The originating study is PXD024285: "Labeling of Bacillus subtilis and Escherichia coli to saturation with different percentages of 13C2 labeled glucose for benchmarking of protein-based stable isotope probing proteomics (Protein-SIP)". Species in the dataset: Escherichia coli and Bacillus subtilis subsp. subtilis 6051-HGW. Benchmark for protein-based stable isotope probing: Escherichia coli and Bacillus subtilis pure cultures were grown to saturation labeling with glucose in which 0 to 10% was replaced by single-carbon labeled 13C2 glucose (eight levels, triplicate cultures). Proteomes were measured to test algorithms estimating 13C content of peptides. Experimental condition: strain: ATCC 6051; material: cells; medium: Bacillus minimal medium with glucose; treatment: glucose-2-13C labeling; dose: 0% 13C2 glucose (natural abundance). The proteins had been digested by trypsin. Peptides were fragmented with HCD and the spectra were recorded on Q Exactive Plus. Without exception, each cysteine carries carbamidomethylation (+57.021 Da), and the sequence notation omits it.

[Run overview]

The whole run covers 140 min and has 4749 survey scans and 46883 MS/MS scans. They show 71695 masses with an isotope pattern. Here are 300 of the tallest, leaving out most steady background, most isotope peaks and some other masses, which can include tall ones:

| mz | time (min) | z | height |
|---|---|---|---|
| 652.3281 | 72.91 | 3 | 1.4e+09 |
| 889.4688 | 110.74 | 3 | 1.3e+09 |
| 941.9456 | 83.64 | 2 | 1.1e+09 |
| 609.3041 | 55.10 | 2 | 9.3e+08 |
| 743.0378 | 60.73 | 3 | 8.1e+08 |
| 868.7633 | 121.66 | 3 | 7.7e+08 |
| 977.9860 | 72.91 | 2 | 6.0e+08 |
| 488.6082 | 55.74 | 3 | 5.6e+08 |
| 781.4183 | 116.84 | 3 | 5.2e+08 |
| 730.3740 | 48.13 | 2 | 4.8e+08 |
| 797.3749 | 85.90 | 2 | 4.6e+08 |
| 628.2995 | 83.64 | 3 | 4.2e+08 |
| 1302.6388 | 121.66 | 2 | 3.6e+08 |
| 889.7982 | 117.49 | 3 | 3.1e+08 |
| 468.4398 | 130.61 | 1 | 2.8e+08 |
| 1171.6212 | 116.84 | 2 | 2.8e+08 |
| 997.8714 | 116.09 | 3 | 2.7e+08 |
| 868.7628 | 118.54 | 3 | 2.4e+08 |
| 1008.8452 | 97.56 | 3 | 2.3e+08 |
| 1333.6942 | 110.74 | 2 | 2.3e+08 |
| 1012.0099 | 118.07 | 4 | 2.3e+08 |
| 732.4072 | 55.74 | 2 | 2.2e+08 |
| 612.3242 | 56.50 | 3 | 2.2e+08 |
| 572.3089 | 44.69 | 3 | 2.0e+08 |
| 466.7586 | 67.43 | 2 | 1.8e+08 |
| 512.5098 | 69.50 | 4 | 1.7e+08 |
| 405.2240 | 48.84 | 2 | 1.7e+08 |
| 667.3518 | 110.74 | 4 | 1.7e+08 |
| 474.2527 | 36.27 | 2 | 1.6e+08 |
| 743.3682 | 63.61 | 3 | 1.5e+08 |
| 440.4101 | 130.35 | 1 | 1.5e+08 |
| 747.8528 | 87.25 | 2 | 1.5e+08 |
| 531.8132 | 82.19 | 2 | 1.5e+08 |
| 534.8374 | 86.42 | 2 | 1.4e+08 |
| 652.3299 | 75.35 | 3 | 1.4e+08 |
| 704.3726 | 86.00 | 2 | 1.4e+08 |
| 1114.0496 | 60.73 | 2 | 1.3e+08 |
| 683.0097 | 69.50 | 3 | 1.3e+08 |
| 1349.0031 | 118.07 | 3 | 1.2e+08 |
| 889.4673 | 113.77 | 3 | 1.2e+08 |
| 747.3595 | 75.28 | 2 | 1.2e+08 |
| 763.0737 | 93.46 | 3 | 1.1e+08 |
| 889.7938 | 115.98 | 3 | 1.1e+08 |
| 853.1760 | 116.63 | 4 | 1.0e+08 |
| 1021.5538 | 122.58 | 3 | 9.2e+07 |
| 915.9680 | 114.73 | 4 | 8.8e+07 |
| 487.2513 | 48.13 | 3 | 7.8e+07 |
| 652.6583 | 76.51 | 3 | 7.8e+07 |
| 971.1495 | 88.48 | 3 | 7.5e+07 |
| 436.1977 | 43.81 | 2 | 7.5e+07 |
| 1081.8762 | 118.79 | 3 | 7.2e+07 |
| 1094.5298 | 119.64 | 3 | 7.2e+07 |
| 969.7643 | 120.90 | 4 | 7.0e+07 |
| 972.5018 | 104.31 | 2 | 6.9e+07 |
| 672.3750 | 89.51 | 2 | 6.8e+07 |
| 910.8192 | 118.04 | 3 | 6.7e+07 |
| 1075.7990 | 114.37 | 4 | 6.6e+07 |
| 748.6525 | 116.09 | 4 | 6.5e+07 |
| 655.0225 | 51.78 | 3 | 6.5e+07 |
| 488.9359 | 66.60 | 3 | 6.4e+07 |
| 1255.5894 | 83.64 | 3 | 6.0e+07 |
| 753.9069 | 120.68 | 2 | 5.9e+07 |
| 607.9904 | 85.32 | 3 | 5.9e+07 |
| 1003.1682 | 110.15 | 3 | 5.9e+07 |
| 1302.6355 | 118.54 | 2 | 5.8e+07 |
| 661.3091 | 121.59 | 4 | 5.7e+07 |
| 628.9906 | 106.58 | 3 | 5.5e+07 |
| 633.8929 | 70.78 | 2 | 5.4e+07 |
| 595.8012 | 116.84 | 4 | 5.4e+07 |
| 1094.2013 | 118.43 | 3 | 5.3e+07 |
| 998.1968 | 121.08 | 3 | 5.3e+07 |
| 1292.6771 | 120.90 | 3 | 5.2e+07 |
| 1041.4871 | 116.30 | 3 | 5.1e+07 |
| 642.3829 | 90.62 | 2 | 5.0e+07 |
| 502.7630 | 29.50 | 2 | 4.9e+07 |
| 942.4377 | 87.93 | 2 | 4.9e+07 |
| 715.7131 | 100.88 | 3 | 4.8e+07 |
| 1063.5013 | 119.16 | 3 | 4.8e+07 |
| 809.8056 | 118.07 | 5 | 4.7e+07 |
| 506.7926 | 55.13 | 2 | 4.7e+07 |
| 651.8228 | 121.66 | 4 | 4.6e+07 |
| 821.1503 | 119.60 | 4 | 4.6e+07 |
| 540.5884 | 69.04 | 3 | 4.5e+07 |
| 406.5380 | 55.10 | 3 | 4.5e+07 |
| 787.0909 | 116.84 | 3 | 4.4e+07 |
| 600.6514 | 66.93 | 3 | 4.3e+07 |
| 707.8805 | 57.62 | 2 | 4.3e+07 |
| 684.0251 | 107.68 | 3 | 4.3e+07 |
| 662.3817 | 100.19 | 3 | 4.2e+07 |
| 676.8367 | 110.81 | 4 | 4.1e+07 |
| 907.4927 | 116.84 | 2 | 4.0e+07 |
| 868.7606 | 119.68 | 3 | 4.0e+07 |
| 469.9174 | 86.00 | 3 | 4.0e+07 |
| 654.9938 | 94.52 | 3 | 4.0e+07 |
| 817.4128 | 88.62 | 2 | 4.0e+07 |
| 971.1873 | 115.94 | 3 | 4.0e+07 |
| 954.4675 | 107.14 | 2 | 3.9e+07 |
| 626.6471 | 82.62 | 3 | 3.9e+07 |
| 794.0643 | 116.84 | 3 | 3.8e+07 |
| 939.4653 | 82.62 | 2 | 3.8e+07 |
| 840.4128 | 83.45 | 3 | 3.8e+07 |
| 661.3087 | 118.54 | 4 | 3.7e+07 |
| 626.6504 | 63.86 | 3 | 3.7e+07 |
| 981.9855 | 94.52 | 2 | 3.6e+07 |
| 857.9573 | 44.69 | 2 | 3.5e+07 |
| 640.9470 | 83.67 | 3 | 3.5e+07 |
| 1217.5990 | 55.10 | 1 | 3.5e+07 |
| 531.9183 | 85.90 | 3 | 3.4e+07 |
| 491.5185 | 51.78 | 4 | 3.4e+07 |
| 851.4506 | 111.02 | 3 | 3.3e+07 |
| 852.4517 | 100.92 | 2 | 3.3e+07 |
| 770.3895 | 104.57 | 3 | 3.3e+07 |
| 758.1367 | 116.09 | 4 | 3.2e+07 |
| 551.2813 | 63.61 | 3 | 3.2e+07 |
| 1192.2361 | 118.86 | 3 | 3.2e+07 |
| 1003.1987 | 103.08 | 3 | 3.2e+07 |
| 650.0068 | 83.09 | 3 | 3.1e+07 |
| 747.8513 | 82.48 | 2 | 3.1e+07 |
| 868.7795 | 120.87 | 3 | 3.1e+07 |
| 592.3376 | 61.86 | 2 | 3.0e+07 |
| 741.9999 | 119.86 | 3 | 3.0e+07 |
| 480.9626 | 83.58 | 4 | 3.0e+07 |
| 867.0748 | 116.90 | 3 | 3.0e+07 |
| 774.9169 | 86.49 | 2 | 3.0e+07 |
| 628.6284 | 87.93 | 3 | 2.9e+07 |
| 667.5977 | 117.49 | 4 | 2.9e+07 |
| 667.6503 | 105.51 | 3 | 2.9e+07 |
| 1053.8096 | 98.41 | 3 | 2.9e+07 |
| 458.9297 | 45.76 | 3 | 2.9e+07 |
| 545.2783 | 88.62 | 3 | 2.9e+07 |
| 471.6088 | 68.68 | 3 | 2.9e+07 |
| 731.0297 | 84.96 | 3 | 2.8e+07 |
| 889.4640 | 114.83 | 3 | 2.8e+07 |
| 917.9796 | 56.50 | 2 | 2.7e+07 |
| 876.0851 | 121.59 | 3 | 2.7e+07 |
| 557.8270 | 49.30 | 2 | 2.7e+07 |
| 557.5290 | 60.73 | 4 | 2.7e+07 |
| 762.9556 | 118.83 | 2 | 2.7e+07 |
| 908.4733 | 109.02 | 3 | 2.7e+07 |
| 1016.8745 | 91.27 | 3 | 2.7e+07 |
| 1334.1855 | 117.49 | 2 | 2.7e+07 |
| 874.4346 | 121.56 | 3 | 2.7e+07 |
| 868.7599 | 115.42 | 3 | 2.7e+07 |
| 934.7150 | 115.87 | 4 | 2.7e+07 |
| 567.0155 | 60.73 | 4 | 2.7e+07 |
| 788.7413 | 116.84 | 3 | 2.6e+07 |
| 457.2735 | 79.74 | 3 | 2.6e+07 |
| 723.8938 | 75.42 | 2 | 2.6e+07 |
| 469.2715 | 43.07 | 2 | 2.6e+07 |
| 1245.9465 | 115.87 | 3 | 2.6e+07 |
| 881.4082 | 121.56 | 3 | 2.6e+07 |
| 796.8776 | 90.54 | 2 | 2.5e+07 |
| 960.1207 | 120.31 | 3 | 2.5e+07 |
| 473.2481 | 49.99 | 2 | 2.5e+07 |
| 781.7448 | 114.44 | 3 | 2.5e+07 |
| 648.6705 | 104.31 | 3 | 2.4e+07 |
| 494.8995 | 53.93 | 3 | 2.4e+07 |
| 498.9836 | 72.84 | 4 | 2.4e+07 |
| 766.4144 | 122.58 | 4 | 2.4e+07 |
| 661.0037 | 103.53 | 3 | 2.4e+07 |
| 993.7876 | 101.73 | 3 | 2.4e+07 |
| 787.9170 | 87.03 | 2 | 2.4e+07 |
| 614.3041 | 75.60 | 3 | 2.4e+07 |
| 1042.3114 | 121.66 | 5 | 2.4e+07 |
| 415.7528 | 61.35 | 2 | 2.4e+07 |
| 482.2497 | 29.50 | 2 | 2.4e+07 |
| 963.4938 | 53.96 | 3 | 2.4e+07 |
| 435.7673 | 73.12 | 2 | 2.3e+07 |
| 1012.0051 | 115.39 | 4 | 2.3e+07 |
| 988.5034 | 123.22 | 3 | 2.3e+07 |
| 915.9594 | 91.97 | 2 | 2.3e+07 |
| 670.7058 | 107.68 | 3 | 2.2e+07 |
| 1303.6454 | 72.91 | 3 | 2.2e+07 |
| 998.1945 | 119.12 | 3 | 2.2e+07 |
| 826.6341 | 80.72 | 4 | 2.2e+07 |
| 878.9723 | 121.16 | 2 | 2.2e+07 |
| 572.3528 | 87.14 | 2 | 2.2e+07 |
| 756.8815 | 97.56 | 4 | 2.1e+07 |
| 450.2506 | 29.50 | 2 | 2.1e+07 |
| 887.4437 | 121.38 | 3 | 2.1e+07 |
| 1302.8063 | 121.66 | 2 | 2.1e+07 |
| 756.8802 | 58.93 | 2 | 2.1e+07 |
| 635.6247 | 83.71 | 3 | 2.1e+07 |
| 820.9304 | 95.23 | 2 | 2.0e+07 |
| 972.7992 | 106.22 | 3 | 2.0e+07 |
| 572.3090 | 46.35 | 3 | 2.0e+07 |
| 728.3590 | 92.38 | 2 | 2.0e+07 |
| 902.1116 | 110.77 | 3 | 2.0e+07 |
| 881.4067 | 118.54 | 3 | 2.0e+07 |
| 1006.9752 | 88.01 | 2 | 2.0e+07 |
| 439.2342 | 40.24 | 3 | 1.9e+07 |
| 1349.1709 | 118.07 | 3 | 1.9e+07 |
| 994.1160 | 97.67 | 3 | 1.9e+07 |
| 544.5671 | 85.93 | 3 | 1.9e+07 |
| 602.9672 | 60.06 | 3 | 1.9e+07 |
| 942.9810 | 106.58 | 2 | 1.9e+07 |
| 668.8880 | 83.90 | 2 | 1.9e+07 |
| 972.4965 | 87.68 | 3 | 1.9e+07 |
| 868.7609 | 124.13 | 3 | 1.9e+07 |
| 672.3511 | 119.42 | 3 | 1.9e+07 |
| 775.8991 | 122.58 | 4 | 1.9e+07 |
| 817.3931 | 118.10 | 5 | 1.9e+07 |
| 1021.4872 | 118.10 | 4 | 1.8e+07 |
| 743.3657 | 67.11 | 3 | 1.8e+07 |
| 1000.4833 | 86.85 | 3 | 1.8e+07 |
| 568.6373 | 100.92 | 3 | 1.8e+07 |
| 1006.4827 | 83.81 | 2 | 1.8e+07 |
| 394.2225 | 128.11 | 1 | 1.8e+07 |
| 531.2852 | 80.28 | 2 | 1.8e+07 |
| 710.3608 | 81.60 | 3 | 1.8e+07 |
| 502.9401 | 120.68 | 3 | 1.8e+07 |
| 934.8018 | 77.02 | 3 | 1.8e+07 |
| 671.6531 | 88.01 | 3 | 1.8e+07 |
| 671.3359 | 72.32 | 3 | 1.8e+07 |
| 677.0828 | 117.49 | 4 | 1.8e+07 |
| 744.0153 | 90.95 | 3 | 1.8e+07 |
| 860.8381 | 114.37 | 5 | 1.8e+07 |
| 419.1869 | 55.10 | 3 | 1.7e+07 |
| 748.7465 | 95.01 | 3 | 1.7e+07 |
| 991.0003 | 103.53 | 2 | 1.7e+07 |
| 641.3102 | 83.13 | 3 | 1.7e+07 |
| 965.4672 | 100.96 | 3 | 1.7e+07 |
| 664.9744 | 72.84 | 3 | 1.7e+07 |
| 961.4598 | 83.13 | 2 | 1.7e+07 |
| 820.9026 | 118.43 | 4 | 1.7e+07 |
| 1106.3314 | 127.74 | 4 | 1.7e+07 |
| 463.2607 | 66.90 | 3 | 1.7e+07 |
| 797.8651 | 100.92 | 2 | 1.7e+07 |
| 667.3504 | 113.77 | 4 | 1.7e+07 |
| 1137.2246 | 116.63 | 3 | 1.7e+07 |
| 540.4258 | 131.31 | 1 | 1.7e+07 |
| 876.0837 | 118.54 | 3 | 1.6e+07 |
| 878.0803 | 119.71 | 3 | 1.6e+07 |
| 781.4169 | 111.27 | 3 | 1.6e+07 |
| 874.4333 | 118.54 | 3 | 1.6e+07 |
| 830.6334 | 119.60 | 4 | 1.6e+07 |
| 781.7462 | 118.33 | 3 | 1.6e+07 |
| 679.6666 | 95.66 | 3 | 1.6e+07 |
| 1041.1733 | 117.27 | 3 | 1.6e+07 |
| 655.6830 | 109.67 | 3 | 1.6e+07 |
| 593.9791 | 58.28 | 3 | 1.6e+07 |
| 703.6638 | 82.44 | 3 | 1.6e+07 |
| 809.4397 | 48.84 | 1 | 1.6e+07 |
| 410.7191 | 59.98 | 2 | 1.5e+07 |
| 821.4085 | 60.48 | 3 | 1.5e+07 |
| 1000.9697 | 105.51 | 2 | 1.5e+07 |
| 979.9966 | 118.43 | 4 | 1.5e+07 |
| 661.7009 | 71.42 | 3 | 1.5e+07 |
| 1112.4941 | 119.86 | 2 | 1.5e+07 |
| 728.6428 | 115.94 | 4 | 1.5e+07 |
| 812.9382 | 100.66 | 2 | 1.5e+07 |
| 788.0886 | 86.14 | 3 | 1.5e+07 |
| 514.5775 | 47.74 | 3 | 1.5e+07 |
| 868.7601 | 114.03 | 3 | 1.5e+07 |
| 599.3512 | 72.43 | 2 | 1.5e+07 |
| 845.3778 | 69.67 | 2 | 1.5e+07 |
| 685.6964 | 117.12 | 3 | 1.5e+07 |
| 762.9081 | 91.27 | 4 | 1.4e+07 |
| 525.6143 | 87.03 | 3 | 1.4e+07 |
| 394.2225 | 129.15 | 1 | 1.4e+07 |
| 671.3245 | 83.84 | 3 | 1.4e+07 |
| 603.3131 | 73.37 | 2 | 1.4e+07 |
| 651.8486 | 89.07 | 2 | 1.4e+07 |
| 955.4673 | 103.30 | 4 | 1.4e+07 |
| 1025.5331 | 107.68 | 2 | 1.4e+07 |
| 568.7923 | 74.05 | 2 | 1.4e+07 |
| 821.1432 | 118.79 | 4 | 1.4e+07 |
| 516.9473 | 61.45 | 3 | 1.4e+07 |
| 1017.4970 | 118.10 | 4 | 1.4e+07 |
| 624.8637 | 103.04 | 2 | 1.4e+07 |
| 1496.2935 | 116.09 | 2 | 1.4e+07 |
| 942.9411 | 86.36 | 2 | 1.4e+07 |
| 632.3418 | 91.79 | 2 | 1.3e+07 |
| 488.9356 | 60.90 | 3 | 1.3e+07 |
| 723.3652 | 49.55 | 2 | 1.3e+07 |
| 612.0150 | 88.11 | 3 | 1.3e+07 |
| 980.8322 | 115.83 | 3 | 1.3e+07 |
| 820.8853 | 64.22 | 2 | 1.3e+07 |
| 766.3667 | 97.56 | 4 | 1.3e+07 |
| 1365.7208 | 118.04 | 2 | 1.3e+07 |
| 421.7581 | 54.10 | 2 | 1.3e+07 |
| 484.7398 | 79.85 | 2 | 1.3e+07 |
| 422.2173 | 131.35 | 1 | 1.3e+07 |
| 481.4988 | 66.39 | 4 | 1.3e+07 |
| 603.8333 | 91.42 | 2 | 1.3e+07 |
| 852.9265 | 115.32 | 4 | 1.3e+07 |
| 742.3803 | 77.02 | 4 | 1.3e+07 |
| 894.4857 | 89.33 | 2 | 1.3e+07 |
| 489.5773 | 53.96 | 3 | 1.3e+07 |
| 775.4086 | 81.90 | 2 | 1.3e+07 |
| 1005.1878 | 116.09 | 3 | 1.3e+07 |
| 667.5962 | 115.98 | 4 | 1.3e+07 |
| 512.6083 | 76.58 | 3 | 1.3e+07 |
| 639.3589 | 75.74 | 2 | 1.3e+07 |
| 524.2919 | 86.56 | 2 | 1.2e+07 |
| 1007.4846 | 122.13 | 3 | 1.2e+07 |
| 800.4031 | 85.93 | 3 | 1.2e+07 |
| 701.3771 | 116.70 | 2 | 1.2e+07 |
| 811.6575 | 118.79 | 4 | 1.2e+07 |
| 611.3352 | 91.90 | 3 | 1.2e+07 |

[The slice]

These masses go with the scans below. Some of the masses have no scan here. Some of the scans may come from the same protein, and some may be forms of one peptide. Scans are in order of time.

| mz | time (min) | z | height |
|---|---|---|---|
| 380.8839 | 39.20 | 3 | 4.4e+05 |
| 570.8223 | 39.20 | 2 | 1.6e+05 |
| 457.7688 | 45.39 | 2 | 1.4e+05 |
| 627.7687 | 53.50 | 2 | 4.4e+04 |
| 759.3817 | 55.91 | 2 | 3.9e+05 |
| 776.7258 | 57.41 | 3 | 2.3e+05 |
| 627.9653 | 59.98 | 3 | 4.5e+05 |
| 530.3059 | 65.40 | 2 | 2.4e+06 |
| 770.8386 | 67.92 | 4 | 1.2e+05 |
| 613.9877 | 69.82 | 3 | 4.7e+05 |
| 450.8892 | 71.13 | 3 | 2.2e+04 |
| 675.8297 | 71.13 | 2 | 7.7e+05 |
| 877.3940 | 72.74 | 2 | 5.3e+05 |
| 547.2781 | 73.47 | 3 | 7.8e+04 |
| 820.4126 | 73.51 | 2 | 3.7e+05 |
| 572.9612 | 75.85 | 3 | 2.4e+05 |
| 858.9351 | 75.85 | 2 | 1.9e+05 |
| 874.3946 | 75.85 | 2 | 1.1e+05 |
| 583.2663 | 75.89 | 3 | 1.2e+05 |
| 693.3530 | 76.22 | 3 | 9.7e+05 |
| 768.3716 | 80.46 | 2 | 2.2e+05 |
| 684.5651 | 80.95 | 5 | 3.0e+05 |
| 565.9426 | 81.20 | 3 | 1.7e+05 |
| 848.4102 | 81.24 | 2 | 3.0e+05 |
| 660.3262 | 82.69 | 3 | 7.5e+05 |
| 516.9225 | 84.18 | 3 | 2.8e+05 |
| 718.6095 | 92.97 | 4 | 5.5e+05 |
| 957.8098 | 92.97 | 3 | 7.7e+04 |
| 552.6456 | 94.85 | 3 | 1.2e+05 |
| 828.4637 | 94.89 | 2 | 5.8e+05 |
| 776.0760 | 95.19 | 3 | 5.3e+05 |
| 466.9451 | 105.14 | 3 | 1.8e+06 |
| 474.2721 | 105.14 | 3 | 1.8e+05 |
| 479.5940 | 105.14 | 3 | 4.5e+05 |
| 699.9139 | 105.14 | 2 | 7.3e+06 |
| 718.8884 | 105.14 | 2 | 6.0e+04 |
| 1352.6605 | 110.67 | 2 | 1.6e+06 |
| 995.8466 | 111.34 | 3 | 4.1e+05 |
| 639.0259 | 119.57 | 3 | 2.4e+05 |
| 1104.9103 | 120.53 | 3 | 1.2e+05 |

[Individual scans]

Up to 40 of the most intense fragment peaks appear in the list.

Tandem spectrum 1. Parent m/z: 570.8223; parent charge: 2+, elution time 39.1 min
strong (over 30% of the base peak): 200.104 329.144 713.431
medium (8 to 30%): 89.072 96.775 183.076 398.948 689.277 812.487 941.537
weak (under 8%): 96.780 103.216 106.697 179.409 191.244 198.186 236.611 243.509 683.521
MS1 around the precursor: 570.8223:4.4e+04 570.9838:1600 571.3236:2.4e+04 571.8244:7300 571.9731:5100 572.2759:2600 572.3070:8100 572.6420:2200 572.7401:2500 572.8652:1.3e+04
Peak labels:
713.431: y6
812.487: y7
941.537: y8
200.104: b2
329.144: b3
183.076: b2-NH3
Top hit: AQEVPEAIRK, fairly confident
Source protein: Small ribosomal subunit protein uS5 (rpsE, P21467)

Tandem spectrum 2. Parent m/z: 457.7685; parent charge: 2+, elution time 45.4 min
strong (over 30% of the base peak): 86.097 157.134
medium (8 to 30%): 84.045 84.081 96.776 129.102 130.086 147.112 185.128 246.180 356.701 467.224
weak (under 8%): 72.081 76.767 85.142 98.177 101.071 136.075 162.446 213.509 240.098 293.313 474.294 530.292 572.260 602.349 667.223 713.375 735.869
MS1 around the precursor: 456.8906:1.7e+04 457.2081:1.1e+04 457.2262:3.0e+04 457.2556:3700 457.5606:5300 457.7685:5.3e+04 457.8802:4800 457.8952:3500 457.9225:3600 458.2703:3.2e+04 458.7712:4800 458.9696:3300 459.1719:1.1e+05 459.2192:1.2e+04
Peak labels:
147.112: y1
246.180: y2
474.294: y4
602.349: y5
185.128: b2
129.102: y1-H2O
130.086: y1-NH3
713.375: y6-NH3
356.701: y6-H2O(2+)
157.134: a2
72.081: imm(V)
84.045: imm(Q-NH3)
84.081: imm(K-NH3)
86.097: imm(L/I)
101.071: imm(Q)
Top hit: LAQQIDVK, confident
Source protein: Uncharacterized protein YceH (yceH, O34833)

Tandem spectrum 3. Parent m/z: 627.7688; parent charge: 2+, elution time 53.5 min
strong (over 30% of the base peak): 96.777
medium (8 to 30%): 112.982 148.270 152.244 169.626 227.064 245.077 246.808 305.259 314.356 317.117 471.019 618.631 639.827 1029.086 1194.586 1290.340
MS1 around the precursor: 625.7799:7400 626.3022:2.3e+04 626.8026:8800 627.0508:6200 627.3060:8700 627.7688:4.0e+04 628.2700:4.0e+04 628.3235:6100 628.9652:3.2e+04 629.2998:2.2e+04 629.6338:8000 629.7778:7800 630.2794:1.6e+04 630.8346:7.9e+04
Peak labels:
245.077: b2
227.064: b2-H2O
Top hit: EDVSTWECTK, tentative
Source protein: Uncharacterized protein YdjO (ydjO, O34759), if the peptide is right

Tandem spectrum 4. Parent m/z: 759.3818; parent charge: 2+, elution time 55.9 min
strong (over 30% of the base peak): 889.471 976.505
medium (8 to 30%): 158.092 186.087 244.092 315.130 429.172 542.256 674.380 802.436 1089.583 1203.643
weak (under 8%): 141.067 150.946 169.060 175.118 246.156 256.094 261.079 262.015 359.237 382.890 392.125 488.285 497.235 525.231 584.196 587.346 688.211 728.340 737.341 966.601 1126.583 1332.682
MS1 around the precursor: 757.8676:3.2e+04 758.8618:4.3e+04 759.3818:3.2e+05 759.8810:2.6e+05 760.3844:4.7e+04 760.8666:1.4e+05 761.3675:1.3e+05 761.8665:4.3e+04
Peak labels:
175.118: y1
246.156: y2
359.237: y3
488.285: y4
587.346: y5
674.380: y6
802.436: y7
889.471: y8
976.505: y9
1089.583: y10
1203.643: y11
1332.682: y12
186.087: b2
315.130: b3
429.172: b4
542.256: b5
169.060: b2-NH3
525.231: b5-NH3
158.092: a2
244.092: int EN
Top hit: NAENISSQSVEIAR, confident
Source protein: Uncharacterized protein YceH (yceH, O34833)

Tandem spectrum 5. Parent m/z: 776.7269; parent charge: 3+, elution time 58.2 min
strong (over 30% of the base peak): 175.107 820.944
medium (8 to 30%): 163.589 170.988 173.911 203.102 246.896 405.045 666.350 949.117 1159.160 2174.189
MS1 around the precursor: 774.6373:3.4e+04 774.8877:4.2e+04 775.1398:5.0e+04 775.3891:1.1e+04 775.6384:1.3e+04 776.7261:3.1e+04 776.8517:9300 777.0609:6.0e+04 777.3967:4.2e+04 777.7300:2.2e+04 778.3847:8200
Peak labels:
666.350: y11(2+)
820.944: y14(2+)
203.102: b2
175.107: a2
Top hit: TTENQNPLVLDKNEEISQQK, tentative
Source protein: Uncharacterized protein YceH (yceH, O34833), if the peptide is right

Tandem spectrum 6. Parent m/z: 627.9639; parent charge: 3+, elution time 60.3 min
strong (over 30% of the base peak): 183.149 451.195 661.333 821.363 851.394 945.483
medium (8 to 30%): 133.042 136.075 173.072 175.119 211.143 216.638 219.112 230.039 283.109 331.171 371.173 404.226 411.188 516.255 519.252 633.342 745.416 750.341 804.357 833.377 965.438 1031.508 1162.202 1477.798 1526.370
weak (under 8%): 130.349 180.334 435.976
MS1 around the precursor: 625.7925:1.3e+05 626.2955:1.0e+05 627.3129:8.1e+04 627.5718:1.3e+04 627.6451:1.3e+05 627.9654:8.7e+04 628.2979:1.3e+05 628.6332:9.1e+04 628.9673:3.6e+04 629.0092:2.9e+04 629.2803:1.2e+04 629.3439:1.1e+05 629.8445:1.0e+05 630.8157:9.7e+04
Peak labels:
451.195: y4
661.333: y6
331.171: y6(2+)
821.363: y7
411.188: y7(2+)
1031.508: y9
516.255: y9(2+)
750.341: b7
851.394: b8
833.377: b8-H2O
183.149: int PL-CO
211.143: int PL
219.112: int FA
371.173: int PLC
133.042: imm(C(cam))
Top hit: KNFASSDTPLCPLCGSK, fairly confident
Source protein: Uncharacterized protein YdjO (ydjO, O34759)

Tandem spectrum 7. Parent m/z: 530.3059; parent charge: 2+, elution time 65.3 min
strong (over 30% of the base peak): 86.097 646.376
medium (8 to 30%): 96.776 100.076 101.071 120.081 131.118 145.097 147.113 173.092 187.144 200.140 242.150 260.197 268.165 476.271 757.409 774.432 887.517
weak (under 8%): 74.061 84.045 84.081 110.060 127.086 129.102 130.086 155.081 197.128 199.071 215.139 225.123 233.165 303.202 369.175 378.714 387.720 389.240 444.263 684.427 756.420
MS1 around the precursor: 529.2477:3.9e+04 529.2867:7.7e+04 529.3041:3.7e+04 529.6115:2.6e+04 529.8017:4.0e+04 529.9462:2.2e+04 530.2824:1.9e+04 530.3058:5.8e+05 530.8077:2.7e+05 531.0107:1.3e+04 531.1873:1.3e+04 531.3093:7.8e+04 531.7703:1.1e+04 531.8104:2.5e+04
Peak labels:
147.113: y1
260.197: y2
389.240: y3
476.271: y4
646.376: y6
774.432: y7
387.720: y7(2+)
887.517: y8
444.263: y8(2+)
173.092: b2
129.102: y1-H2O
130.086: y1-NH3
756.420: y7-H2O
757.409: y7-NH3
378.714: y7-H2O(2+)
155.081: b2-H2O
268.165: b3-H2O
145.097: a2
187.144: int TL-CO
197.128: int TL-H2O
215.139: int TL
242.150: int LQ
74.061: imm(T)
84.045: imm(E-H2O)
84.081: imm(K-NH3)
86.097: imm(L/I)
101.071: imm(Q)
Top hit: ATLQGLSELK, confident
Source protein: Small ribosomal subunit protein uS5 (rpsE, P21467)

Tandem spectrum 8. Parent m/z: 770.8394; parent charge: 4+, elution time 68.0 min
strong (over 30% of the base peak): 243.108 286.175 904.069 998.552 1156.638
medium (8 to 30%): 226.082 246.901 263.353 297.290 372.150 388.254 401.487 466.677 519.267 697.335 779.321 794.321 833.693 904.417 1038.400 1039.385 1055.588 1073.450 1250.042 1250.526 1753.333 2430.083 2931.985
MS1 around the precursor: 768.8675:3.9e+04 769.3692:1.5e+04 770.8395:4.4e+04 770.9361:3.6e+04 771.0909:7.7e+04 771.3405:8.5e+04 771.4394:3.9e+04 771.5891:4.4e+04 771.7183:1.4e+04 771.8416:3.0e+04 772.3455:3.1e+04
Peak labels:
519.267: y4
794.321: y6
1038.400: y8
1250.042: y20(2+)
833.693: y20(3+)
243.108: b2
372.150: b3
1250.526: y10-NH3
226.082: b2-NH3
Top hit: NQEPLPKEDVSTWECTKEDCN[+0.9840]GWTR, fairly confident
Source protein: Uncharacterized protein YdjO (ydjO, O34759)

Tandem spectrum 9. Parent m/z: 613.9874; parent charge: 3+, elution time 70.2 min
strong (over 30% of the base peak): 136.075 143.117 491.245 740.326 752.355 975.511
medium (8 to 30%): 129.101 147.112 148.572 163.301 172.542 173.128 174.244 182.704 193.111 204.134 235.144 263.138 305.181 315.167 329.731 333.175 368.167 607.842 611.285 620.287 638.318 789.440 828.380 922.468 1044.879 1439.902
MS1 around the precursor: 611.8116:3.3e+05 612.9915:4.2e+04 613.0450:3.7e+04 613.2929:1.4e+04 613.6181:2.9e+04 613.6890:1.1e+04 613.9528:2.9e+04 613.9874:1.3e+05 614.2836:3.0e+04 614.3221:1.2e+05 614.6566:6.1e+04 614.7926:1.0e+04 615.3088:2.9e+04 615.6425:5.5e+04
Peak labels:
147.112: y1
305.181: y3
491.245: y5
638.318: y6
752.355: y7
922.468: y9
263.138: b2
975.511: b9
129.101: y1-H2O
368.167: y7-NH3(2+)
235.144: a2
315.167: int KGE
136.075: imm(Y)
Top hit: VYVKGELEGINFGESAK, confident
Source protein: 2,3,4,5-tetrahydropyridine-2,6-dicarboxylate N-acetyltransferase (dapH, O34981)

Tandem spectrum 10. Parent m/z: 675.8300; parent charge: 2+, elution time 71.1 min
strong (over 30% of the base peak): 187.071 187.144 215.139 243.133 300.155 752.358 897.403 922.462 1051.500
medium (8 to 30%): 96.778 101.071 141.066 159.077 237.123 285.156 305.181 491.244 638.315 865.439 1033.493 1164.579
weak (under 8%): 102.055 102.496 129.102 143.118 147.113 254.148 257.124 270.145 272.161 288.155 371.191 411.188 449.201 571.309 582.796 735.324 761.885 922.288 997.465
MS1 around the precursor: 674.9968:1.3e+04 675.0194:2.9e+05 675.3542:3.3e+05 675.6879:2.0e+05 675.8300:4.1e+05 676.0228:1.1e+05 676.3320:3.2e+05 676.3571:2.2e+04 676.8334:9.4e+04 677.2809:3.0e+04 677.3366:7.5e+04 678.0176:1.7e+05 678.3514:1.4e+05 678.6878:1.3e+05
Compared with scan 9, the neutral mass is about 489.29 Da lighter. Shared peaks include that scan's y1, y3, y5, y6, y7 and y9.
Peak labels:
147.113: y1
305.181: y3
491.244: y5
638.315: y6
752.358: y7
865.439: y8
922.462: y9
1051.500: y10
1164.579: y11
582.796: y11(2+)
187.071: b2
300.155: b3
129.102: y1-H2O
288.155: y3-NH3
735.324: y7-NH3
1033.493: y10-H2O
411.188: b4-H2O
159.077: a2
272.161: a3
215.139: int EL-CO
243.133: int EL
285.156: int GIN
102.055: imm(E)
Top hit: GELEGINFGESAK, confident
Source protein: 2,3,4,5-tetrahydropyridine-2,6-dicarboxylate N-acetyltransferase (dapH, O34981)

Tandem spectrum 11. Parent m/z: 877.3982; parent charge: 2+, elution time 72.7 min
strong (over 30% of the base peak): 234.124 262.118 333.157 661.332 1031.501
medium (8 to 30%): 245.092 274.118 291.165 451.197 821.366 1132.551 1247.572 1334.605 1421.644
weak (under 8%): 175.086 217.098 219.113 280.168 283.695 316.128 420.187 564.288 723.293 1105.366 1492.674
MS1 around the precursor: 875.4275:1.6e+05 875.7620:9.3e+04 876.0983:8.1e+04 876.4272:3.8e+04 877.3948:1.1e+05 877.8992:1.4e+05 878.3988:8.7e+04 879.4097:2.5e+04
Compared with scan 6, this peptide measures about 128.09 Da lighter. The peaks in common include scan 6's y4, y6, y7 and y9. Moved by the same mass: that scan's b8 to 723.293 (b7 here).
Peak labels:
291.165: y3
451.197: y4
564.288: y5
661.332: y6
821.366: y7
1031.501: y9
1132.551: y10
1247.572: y11
1334.605: y12
1421.644: y13
1492.674: y14
262.118: b2
333.157: b3
420.187: b4
723.293: b7
245.092: b2-NH3
316.128: b3-NH3
234.124: a2
219.113: int FA
Top hit: NFASSDTPLCPLCGSK, confident
Source protein: Uncharacterized protein YdjO (ydjO, O34759)

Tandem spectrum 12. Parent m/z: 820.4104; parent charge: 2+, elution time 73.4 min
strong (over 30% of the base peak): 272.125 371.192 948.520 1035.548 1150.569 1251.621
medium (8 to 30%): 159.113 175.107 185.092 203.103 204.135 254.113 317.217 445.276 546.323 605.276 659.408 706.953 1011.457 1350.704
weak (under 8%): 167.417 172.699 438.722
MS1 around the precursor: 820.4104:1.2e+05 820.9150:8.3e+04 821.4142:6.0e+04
Peak labels:
204.135: y2
317.217: y3
445.276: y4
546.323: y5
659.408: y6
948.520: y9
1035.548: y10
1150.569: y11
1251.621: y12
203.103: b2
605.276: b6
185.092: b2-H2O
272.125: b3-H2O
371.192: b4-H2O
175.107: a2
Top hit: TTSVTDSGTMLTQLGK, confident
Source protein: Uncharacterized protein YceH (yceH, O34833)

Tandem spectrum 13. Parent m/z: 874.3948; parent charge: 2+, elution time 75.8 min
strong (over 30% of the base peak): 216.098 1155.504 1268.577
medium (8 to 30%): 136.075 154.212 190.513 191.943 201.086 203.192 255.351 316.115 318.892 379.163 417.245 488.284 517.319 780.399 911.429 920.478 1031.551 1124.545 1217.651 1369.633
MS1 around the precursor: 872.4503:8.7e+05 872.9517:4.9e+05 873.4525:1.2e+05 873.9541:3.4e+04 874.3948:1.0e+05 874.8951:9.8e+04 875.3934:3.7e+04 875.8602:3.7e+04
Peak labels:
488.284: y4
780.399: y6
911.429: y7
1155.504: y9
1268.577: y10
1369.633: y11
216.098: b2
379.163: b3
136.075: imm(Y)
Top hit: TNYTLDEMYENNIK, confident
Source protein: Uncharacterized protein YceH (yceH, O34833)

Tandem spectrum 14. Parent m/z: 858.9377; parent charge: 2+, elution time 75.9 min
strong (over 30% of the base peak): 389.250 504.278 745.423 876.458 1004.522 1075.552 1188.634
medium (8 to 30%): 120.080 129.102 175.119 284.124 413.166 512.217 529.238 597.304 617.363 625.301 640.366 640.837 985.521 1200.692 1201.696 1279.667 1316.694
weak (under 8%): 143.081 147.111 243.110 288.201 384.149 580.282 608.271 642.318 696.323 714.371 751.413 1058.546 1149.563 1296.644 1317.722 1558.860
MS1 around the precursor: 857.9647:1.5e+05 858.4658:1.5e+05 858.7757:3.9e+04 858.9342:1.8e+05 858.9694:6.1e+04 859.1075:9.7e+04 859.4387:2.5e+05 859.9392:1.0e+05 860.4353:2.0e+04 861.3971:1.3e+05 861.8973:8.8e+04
Peak labels:
175.119: y1
288.201: y2
389.250: y3
504.278: y4
617.363: y5
745.423: y6
876.458: y7
1004.522: y8
1075.552: y9
1188.634: y10
1316.694: y11
143.081: b2
529.238: b6
642.318: b7
1058.546: y9-NH3
384.149: b5-NH3
512.217: b6-NH3
625.301: b7-NH3
696.323: b8-NH3
243.110: int NQ
Top hit: AASGNQLAQMQLDTLR, confident
Source protein: Uncharacterized protein YceH (yceH, O34833)

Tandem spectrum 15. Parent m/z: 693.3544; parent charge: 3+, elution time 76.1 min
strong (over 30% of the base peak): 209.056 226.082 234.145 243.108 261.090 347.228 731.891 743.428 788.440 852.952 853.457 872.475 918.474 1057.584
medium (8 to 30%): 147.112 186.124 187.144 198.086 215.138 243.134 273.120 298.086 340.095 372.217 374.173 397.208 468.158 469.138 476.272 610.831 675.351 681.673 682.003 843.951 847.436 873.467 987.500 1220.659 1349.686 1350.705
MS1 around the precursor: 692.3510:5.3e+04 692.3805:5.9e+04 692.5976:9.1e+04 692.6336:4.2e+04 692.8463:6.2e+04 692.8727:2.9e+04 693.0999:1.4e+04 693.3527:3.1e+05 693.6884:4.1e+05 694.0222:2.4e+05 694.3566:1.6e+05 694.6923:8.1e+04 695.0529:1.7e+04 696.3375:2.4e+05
Peak labels:
147.112: y1
234.145: y2
347.228: y3
476.272: y4
743.428: y7
372.217: y7(2+)
872.475: y8
1057.584: y10
1220.659: y11
610.831: y11(2+)
1349.686: y12
675.351: y12(2+)
731.891: y13(2+)
788.440: y14(2+)
852.952: y15(2+)
918.474: y16(2+)
243.108: b2
843.951: y15-H2O(2+)
226.082: b2-NH3
186.124: int GK
215.138: int EL-CO
243.134: int EL
261.090: int ME
374.173: int MEL
397.208: int EPAV
853.457: y15(2+) 13C
Top hit: NQMELLEYGKEPAVEISK, confident
Source protein: Uncharacterized protein YceH (yceH, O34833)

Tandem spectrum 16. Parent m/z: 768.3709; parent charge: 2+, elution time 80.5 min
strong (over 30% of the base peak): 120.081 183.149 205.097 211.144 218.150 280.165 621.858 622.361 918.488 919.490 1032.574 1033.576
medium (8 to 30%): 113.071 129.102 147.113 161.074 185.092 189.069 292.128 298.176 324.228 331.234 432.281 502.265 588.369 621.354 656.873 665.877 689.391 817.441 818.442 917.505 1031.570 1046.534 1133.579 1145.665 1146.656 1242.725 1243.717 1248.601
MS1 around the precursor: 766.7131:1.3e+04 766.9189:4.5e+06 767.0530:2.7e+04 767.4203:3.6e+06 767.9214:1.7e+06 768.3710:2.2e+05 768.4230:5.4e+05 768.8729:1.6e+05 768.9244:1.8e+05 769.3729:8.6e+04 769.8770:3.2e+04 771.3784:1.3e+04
Peak labels:
689.391: y6
917.505: y8
1046.534: y9
1133.579: y10
1248.601: y11
189.069: b2
161.074: a2
Top hit: GMVDSEDLSLNISR, fairly confident
Source protein: Chaperone protein HtpG (htpG, P46208)

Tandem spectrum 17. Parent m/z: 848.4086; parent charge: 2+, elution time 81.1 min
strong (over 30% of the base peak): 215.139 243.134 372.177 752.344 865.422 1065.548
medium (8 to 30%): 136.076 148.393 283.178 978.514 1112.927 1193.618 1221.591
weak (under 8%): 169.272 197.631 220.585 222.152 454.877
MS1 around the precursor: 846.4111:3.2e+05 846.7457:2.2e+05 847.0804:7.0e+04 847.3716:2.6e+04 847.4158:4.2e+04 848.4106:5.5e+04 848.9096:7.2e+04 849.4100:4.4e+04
Peak labels:
752.344: y6
865.422: y7
978.514: y8
1065.548: y9
243.134: b2
372.177: b3
215.139: a2
136.076: imm(Y)
Top hit: LEEMQSILPSYEEK, confident
Source protein: Uncharacterized protein YceH (yceH, O34833)

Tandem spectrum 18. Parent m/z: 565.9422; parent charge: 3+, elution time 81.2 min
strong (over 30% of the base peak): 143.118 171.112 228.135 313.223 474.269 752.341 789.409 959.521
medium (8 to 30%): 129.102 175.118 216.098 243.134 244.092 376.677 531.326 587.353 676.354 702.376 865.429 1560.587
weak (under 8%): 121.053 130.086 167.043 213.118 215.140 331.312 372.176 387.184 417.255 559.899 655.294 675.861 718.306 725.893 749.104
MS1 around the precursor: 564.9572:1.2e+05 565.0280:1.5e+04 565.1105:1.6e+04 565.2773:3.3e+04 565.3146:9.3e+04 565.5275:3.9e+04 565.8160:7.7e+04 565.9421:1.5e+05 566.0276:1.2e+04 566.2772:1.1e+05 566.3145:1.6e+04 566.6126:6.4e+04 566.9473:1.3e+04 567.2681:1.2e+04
Same neutral mass as scan 17, in a different charge state and at about the same time. Shared peaks include that scan's b2, b3, y6 and y7.
Peak labels:
655.294: y5
752.341: y6
376.677: y6(2+)
865.429: y7
243.134: b2
372.176: b3
718.306: b6
129.102: y1-H2O
130.086: y1-NH3
387.184: y3-H2O
215.140: a2
Top hit: LEEMQSILPSYEEK, fairly confident
Source protein: Uncharacterized protein YceH (yceH, O34833)

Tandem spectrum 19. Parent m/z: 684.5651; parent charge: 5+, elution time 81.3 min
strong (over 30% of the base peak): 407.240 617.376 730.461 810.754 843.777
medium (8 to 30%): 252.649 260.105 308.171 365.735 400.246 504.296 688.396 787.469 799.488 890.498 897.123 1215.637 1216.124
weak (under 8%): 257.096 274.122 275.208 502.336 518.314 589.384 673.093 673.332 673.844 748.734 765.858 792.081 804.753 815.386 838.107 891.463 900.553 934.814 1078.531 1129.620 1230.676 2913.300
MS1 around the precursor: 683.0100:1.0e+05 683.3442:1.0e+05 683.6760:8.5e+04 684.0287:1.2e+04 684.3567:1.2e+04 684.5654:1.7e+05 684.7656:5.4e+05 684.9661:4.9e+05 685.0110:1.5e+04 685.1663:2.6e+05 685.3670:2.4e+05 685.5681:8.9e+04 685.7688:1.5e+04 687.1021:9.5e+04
Peak labels: none
Top hit: none found

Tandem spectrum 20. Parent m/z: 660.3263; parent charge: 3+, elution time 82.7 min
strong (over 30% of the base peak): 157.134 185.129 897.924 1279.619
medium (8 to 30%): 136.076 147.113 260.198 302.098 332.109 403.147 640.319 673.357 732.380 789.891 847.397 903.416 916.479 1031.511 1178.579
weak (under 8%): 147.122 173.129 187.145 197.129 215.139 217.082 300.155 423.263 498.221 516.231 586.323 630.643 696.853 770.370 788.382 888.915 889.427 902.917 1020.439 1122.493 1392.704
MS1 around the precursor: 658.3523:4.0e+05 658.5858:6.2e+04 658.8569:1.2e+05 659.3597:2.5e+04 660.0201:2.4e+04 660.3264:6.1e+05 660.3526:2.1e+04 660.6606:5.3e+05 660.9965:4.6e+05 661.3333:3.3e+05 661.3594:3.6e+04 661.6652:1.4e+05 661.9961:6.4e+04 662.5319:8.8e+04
Peak labels:
147.113: y1
260.198: y2
423.263: y3
586.323: y4
673.357: y5
788.382: y6
916.479: y7
1031.511: y8
1178.579: y9
1279.619: y10
640.319: y10(2+)
1392.704: y11
696.853: y11(2+)
732.380: y12(2+)
789.891: y13(2+)
847.397: y14(2+)
897.924: y15(2+)
185.129: b2
516.231: b5
770.370: y6-H2O
888.915: y15-H2O(2+)
889.427: y15-NH3(2+)
498.221: b5-H2O
157.134: a2
187.145: int LT-CO
197.129: int LT-H2O
215.139: int LT
217.082: int TD
300.155: int DAL
302.098: int DDA
332.109: int TDD
403.147: int TDDA
136.076: imm(Y)
Top hit: ALTDDALTFDKDSYYIK, confident
Source protein: Chaperone protein HtpG (htpG, P46208)

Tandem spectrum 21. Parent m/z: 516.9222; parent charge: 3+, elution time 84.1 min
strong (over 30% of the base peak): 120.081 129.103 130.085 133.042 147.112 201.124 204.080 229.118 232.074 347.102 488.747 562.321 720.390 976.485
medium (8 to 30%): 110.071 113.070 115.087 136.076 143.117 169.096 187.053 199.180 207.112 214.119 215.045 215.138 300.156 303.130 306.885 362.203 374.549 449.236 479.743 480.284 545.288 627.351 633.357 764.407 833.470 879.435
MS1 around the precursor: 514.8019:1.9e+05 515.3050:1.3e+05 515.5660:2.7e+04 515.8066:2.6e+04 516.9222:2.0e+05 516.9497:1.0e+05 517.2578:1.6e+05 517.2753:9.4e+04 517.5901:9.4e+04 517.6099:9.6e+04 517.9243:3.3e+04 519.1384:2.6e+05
Peak labels:
147.112: y1
480.284: y4
627.351: y5
764.407: y6
879.435: y7
976.485: y8
488.747: y8(2+)
545.288: y9(2+)
232.074: b2
347.102: b3
129.103: y1-H2O
130.085: y1-NH3
479.743: y8-H2O(2+)
133.042: a1
204.080: a2
201.124: int DL-CO
229.118: int DL
300.156: int ADL
110.071: imm(H)
120.081: imm(F)
Top hit: CADLLPDHFSFVK, confident
Source protein: Chaperone protein HtpG (htpG, P46208)

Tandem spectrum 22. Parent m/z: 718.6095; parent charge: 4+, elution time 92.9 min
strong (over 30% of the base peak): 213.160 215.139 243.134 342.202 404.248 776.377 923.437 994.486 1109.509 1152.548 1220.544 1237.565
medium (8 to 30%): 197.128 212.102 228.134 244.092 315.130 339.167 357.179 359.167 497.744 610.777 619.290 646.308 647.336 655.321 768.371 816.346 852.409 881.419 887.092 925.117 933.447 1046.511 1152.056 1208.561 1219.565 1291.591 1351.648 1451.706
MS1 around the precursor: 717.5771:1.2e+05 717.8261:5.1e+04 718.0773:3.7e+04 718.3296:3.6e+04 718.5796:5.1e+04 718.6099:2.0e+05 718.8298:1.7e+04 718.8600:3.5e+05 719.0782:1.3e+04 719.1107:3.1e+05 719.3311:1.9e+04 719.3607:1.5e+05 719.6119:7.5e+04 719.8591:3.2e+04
Peak labels:
404.248: y3
647.336: y5
776.377: y6
923.437: y7
994.486: y8
497.744: y8(2+)
1109.509: y9
1237.565: y10
619.290: y10(2+)
1451.706: y12
1152.056: y19(2+)
768.371: y19(3+)
887.092: y22(3+)
213.160: b2
342.202: b3
1046.511: b9
1219.565: y10-H2O
1220.544: y10-NH3
610.777: y10-NH3(2+)
197.128: int TL-H2O
212.102: int NP
215.139: int TL
228.134: int IN
243.134: int LE
244.092: int QD
315.130: int QDA
339.167: int EIN-H2O
357.179: int EIN
1152.548: y19(2+) 13C
Top hit: VLEINPNHEVFQTLQDAFEQDKEK, confident
Source protein: Chaperone protein HtpG (htpG, P46208)

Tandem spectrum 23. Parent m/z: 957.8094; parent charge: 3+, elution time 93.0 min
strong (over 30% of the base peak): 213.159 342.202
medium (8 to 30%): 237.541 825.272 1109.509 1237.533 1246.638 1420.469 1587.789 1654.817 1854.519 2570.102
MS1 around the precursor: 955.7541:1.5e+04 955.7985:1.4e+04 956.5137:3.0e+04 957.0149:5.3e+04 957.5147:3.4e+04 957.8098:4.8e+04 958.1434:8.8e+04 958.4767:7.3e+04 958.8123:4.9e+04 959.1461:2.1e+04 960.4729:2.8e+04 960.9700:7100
The same neutral mass as scan 22, at another charge and at about the same time. Shared peaks include scan 22's b2, b3 and y9.
Peak labels:
1109.509: y9
213.159: b2
342.202: b3
Top hit: VLEINPNHEVFQTLQDAFEQDKEK, tentative
Source protein: Chaperone protein HtpG (htpG, P46208), if the peptide is right

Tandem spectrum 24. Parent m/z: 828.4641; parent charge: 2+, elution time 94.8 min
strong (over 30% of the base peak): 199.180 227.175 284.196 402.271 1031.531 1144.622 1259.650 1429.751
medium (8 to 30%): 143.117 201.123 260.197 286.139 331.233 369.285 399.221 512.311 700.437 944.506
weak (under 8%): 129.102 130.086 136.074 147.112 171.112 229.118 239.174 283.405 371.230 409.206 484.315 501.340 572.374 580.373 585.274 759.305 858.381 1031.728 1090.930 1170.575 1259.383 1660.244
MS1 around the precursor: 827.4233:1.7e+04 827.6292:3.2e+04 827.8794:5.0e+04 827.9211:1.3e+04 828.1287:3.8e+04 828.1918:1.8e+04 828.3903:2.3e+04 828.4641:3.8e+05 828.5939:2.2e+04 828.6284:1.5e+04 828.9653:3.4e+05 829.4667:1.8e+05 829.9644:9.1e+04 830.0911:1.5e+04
Peak labels:
147.112: y1
260.197: y2
331.233: y3
402.271: y4
501.340: y5
572.374: y6
700.437: y7
944.506: y9
1031.531: y10
1144.622: y11
1259.650: y12
1429.751: y14
227.175: b2
284.196: b3
512.311: b5
129.102: y1-H2O
130.086: y1-NH3
484.315: y5-NH3
199.180: a2
143.117: int IG-CO
171.112: int IG
201.123: int IS
229.118: int ID
286.139: int GID
399.221: int IGID
Top hit: IIGIDISDEQAVAALK, confident
Source protein: Prephenate dehydrogenase (tyrA, P20692)

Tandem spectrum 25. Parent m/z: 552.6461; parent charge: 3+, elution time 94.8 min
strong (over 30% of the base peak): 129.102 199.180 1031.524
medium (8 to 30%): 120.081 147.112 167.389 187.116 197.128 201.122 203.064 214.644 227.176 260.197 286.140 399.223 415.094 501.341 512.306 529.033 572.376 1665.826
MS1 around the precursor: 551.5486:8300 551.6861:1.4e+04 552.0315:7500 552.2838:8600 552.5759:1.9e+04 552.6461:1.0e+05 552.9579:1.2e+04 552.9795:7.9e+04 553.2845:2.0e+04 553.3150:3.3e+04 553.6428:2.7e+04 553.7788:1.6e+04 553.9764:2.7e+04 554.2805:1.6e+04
The same neutral mass as scan 24, in a different charge state and at about the same time. Shared peaks include that scan's b2, b5, y1, y2, y5, y6 and y10.
Peak labels:
147.112: y1
260.197: y2
501.341: y5
572.376: y6
1031.524: y10
227.176: b2
512.306: b5
129.102: y1-H2O
199.180: a2
201.122: int IS
203.064: int SD
286.140: int GID
399.223: int IGID
Top hit: IIGIDISDEQAVAALK, fairly confident
Source protein: Prephenate dehydrogenase (tyrA, P20692)

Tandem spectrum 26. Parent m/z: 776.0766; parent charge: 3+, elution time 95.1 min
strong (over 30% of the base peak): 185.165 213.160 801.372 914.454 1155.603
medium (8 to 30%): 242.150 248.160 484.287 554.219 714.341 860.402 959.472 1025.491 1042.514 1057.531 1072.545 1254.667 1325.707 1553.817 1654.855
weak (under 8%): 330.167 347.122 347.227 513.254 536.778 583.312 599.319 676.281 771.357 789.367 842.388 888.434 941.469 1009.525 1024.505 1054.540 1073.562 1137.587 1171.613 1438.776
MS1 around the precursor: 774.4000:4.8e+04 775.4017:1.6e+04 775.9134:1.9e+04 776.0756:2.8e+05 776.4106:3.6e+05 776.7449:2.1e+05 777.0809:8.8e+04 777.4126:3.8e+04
Peak labels:
248.160: y2
347.227: y3
484.287: y4
599.319: y5
714.341: y6
801.372: y7
914.454: y8
1042.514: y9
1155.603: y10
1254.667: y11
1325.707: y12
1438.776: y13
1553.817: y14
1654.855: y15
1057.531: y20(2+)
213.160: b2
888.434: b9
1072.545: b11
1171.613: b12
1024.505: y9-H2O
1025.491: y9-NH3
513.254: y9-NH3(2+)
1137.587: y10-H2O
1054.540: b11-H2O
185.165: a2
242.150: int LQ
330.167: int LTD
347.122: int GSDS
Top hit: LVGSDSLTDLAVLQISDDHVTK, confident
Source protein: Serine protease Do-like HtrA (htrA, O34358)

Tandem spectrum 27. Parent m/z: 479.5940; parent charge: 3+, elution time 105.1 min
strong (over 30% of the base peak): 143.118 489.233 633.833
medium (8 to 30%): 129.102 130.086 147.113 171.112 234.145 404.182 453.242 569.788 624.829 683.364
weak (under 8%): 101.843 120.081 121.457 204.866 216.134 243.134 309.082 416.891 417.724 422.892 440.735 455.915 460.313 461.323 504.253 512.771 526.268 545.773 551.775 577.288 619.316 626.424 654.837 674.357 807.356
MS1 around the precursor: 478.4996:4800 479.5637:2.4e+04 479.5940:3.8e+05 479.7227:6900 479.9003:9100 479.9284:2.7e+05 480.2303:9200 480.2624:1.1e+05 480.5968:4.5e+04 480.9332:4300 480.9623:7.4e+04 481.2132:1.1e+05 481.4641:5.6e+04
Peak labels:
147.113: y1
234.145: y2
460.313: y4
512.771: y10(2+)
577.288: y11(2+)
633.833: y12(2+)
422.892: y12(3+)
683.364: y13(2+)
455.915: y13(3+)
171.112: b2
129.102: y1-H2O
130.086: y1-NH3
216.134: y2-H2O
504.253: y10-NH3(2+)
624.829: y12-H2O(2+)
674.357: y13-H2O(2+)
143.118: a2
243.134: int LE
Top hit: AVLELAGVADILSK plus a calcium ion in place of two protons (+37.947 Da), site not determined, fairly confident
Source protein: Small ribosomal subunit protein uS5 (rpsE, P21467)

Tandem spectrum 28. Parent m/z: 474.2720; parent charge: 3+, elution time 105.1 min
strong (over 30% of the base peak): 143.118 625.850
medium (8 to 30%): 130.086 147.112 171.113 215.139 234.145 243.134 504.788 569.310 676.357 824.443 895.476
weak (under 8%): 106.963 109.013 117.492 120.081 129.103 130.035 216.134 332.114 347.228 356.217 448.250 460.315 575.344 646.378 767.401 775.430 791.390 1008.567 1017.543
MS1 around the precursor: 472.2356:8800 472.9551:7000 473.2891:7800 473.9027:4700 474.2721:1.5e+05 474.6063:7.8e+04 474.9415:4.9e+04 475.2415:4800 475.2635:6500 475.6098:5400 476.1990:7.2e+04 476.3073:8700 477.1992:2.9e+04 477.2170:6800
Peak labels: none
Top hit: no peptide assigned

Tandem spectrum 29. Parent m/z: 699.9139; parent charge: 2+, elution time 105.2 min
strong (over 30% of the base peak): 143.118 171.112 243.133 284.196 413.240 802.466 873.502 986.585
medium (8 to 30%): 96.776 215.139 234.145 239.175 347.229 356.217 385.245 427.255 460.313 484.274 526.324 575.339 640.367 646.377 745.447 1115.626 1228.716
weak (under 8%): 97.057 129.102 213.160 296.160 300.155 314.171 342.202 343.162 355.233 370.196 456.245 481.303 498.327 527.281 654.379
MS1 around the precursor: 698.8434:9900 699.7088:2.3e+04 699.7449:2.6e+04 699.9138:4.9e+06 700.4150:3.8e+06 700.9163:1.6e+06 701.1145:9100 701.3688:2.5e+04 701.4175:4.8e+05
Compared with scan 27, this peptide measures about 37.95 Da lighter. Shared peaks include that scan's b2, y2 and y4.
Peak labels:
234.145: y2
347.229: y3
460.313: y4
575.339: y5
646.377: y6
745.447: y7
802.466: y8
873.502: y9
986.585: y10
1115.626: y11
1228.716: y12
171.112: b2
284.196: b3
413.240: b4
526.324: b5
654.379: b7
129.102: y1-H2O
143.118: a2
385.245: a4
498.327: a5
213.160: int VL
215.139: int LE-CO
243.133: int LE
296.160: int ELA-H2O
300.155: int ADI
314.171: int ELA
342.202: int VLE
343.162: int GVAD
356.217: int LEL
427.255: int LELA
Top hit: AVLELAGVADILSK, confident
Source protein: Small ribosomal subunit protein uS5 (rpsE, P21467)

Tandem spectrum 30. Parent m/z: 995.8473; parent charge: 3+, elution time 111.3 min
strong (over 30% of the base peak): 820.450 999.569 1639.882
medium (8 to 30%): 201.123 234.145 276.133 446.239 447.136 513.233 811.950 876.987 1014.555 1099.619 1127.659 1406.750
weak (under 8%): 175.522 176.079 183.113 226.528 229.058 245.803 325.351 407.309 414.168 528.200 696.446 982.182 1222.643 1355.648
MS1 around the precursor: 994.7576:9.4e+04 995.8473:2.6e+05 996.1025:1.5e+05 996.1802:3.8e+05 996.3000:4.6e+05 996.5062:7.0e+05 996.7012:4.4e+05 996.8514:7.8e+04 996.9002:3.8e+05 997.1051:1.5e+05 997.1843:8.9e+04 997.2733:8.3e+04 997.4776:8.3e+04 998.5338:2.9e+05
Peak labels:
234.145: y2
999.569: y9
1127.659: y10
1639.882: y15
820.450: y15(2+)
876.987: y16(2+)
1014.555: y19(2+)
1099.619: y21(2+)
201.123: b2
183.113: b2-H2O
276.133: int GFA
447.136: int SEDD
Top hit: ISEDDVEGIGFAIPSNDVKPIAEELLSK, fairly confident
Source protein: Serine protease Do-like HtrA (htrA, O34358)

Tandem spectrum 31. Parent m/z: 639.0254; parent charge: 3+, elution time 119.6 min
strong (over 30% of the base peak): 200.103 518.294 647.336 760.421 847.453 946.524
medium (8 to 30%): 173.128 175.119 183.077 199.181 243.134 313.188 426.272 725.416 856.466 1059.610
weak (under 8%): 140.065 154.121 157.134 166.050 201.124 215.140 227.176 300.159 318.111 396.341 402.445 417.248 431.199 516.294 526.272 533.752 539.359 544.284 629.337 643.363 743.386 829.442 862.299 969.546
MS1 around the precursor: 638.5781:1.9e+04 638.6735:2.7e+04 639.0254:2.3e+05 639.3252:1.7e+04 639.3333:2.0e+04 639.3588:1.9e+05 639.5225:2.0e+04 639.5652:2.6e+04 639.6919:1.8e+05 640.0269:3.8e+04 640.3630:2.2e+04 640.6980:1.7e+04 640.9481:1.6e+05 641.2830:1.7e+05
Peak labels:
175.119: y1
417.248: y3
518.294: y4
647.336: y5
760.421: y6
847.453: y7
946.524: y8
1059.610: y9
200.103: b2
313.188: b3
426.272: b4
539.359: b5
725.416: b7
856.466: b8
969.546: b9
829.442: y7-H2O
183.077: b2-NH3
173.128: int SL-CO
199.181: int LL-CO
201.124: int SL
215.140: int TI
227.176: int LL
243.134: int IE
300.159: int IEG
318.111: int EGM
431.199: int IEGM
Top hit: AQLLIEGMIVSLETIER, confident
Source protein: Ribosomal processing cysteine protease Prp (prp, P26942)

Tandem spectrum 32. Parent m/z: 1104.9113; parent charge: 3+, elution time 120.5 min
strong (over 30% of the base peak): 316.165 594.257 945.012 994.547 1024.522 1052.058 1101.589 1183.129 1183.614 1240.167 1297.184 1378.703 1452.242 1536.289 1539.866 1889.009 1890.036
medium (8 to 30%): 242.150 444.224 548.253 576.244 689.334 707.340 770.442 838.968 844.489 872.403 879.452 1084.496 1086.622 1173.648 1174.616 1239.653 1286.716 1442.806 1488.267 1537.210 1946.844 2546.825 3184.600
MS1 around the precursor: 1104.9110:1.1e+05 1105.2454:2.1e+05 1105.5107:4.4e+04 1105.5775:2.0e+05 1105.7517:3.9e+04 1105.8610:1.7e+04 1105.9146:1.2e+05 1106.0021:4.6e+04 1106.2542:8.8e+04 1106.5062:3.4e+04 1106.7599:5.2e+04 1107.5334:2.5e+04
Peak labels:
844.489: y8
1086.622: y10
1173.648: y11
1286.716: y12
1442.806: y14
1539.866: y15
770.442: y15(2+)
838.968: y16(2+)
1889.009: y18
945.012: y18(2+)
994.547: y19(2+)
1052.058: y20(2+)
1101.589: y21(2+)
1183.129: y22(2+)
1239.653: y23(2+)
1297.184: y24(2+)
1378.703: y25(2+)
1452.242: y26(2+)
1536.289: y28(2+)
1024.522: y28(3+)
3184.600: y29
242.150: b3
1174.616: y22-NH3(2+)
316.165: int PAF
594.257: int PAFYD
707.340: int PAFYDL
Top hit: GAIPAFYDLYVDVPDHPGVISEITAILAAER, confident
Source protein: Prephenate dehydrogenase (tyrA, P20692)

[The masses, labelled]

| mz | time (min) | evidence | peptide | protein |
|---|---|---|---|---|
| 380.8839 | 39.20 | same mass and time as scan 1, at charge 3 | AQEVPEAIRK | rpsE |
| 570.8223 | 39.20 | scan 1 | AQEVPEAIRK | rpsE |
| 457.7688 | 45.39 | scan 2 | LAQQIDVK | yceH |
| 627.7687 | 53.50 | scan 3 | EDVSTWECTK (uncertain) | ydjO, if the peptide is right |
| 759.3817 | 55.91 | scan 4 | NAENISSQSVEIAR | yceH |
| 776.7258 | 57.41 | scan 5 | TTENQNPLVLDKNEEISQQK (uncertain) | yceH, if the peptide is right |
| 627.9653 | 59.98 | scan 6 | KNFASSDTPLCPLCGSK | ydjO |
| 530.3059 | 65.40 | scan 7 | ATLQGLSELK | rpsE |
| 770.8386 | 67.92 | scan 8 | NQEPLPKEDVSTWECTKEDCN[+0.9840]GWTR | ydjO |
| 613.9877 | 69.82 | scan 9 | VYVKGELEGINFGESAK | dapH |
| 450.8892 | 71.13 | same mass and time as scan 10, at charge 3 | GELEGINFGESAK | dapH |
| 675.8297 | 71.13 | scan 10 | GELEGINFGESAK | dapH |
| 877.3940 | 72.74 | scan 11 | NFASSDTPLCPLCGSK | ydjO |
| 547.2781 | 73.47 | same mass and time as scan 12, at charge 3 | TTSVTDSGTMLTQLGK | yceH |
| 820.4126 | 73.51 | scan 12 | TTSVTDSGTMLTQLGK | yceH |
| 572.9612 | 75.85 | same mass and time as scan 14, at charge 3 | AASGNQLAQMQLDTLR | yceH |
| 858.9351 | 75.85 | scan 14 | AASGNQLAQMQLDTLR | yceH |
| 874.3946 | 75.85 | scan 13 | TNYTLDEMYENNIK | yceH |
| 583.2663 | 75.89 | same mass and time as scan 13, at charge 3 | TNYTLDEMYENNIK | yceH |
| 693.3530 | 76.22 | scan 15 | NQMELLEYGKEPAVEISK | yceH |
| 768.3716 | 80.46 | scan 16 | GMVDSEDLSLNISR | htpG |
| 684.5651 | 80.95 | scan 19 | not assigned | - |
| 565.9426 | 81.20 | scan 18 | LEEMQSILPSYEEK | yceH |
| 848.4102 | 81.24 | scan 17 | LEEMQSILPSYEEK | yceH |
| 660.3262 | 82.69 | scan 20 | ALTDDALTFDKDSYYIK | htpG |
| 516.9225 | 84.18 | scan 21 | CADLLPDHFSFVK | htpG |
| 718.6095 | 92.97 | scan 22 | VLEINPNHEVFQTLQDAFEQDKEK | htpG |
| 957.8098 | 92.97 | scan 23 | VLEINPNHEVFQTLQDAFEQDKEK (uncertain) | htpG, if the peptide is right |
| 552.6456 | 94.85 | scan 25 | IIGIDISDEQAVAALK | tyrA |
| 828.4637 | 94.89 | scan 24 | IIGIDISDEQAVAALK | tyrA |
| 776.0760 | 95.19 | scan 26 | LVGSDSLTDLAVLQISDDHVTK | htrA |
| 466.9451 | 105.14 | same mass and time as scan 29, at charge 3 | AVLELAGVADILSK | rpsE |
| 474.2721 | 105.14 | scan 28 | not assigned | - |
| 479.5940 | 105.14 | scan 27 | AVLELAGVADILSK, carrying a calcium ion in place of two protons (+37.947 Da) at an undetermined site | rpsE |
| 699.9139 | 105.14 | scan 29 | AVLELAGVADILSK | rpsE |
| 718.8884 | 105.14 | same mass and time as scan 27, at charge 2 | AVLELAGVADILSK plus a calcium ion in place of two protons (+37.947 Da), site not determined | rpsE |
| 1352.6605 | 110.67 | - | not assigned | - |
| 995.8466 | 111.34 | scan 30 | ISEDDVEGIGFAIPSNDVKPIAEELLSK | htrA |
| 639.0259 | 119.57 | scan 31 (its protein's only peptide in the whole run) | AQLLIEGMIVSLETIER | prp (rests on one peptide) |
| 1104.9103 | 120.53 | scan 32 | GAIPAFYDLYVDVPDHPGVISEITAILAAER | tyrA |

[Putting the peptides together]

- Scans 1, 7, 27 and 29: 3 peptides of Small ribosomal subunit protein uS5 (rpsE, P21467). These scans cover residues 53-62, 113-126 and 139-148 of its 166 residues.
- Scans 2, 4, 12, 13, 14, 15, 17 and 18: 7 peptides of Uncharacterized protein YceH (yceH, O34833). These scans cover residues 38-63, 74-89, 148-161, 177-206 and 292-305 of its 363 residues. Scan 5 may belong here too.
- Scans 6, 8 and 11: 3 peptides of Uncharacterized protein YdjO (ydjO, O34759). These scans cover residues 8-49 of its 69 residues. Scan 3 may belong here too.
- Scans 9 and 10: 2 peptides of 2,3,4,5-tetrahydropyridine-2,6-dicarboxylate N-acetyltransferase (dapH, O34981). These scans cover residues 24-40 of its 236 residues.
- Scans 16, 20, 21 and 22: 4 peptides of Chaperone protein HtpG (htpG, P46208). These scans cover residues 47-63, 315-341 and 568-591 of its 626 residues. Scan 23 may belong here too.
- Scans 24, 25 and 32: 2 peptides of Prephenate dehydrogenase (tyrA, P20692). These scans cover residues 33-48 and 293-323 of its 371 residues.
- Scans 26 and 30: 2 peptides of Serine protease Do-like HtrA (htrA, O34358). These scans cover residues 201-222 and 309-336 of its 449 residues.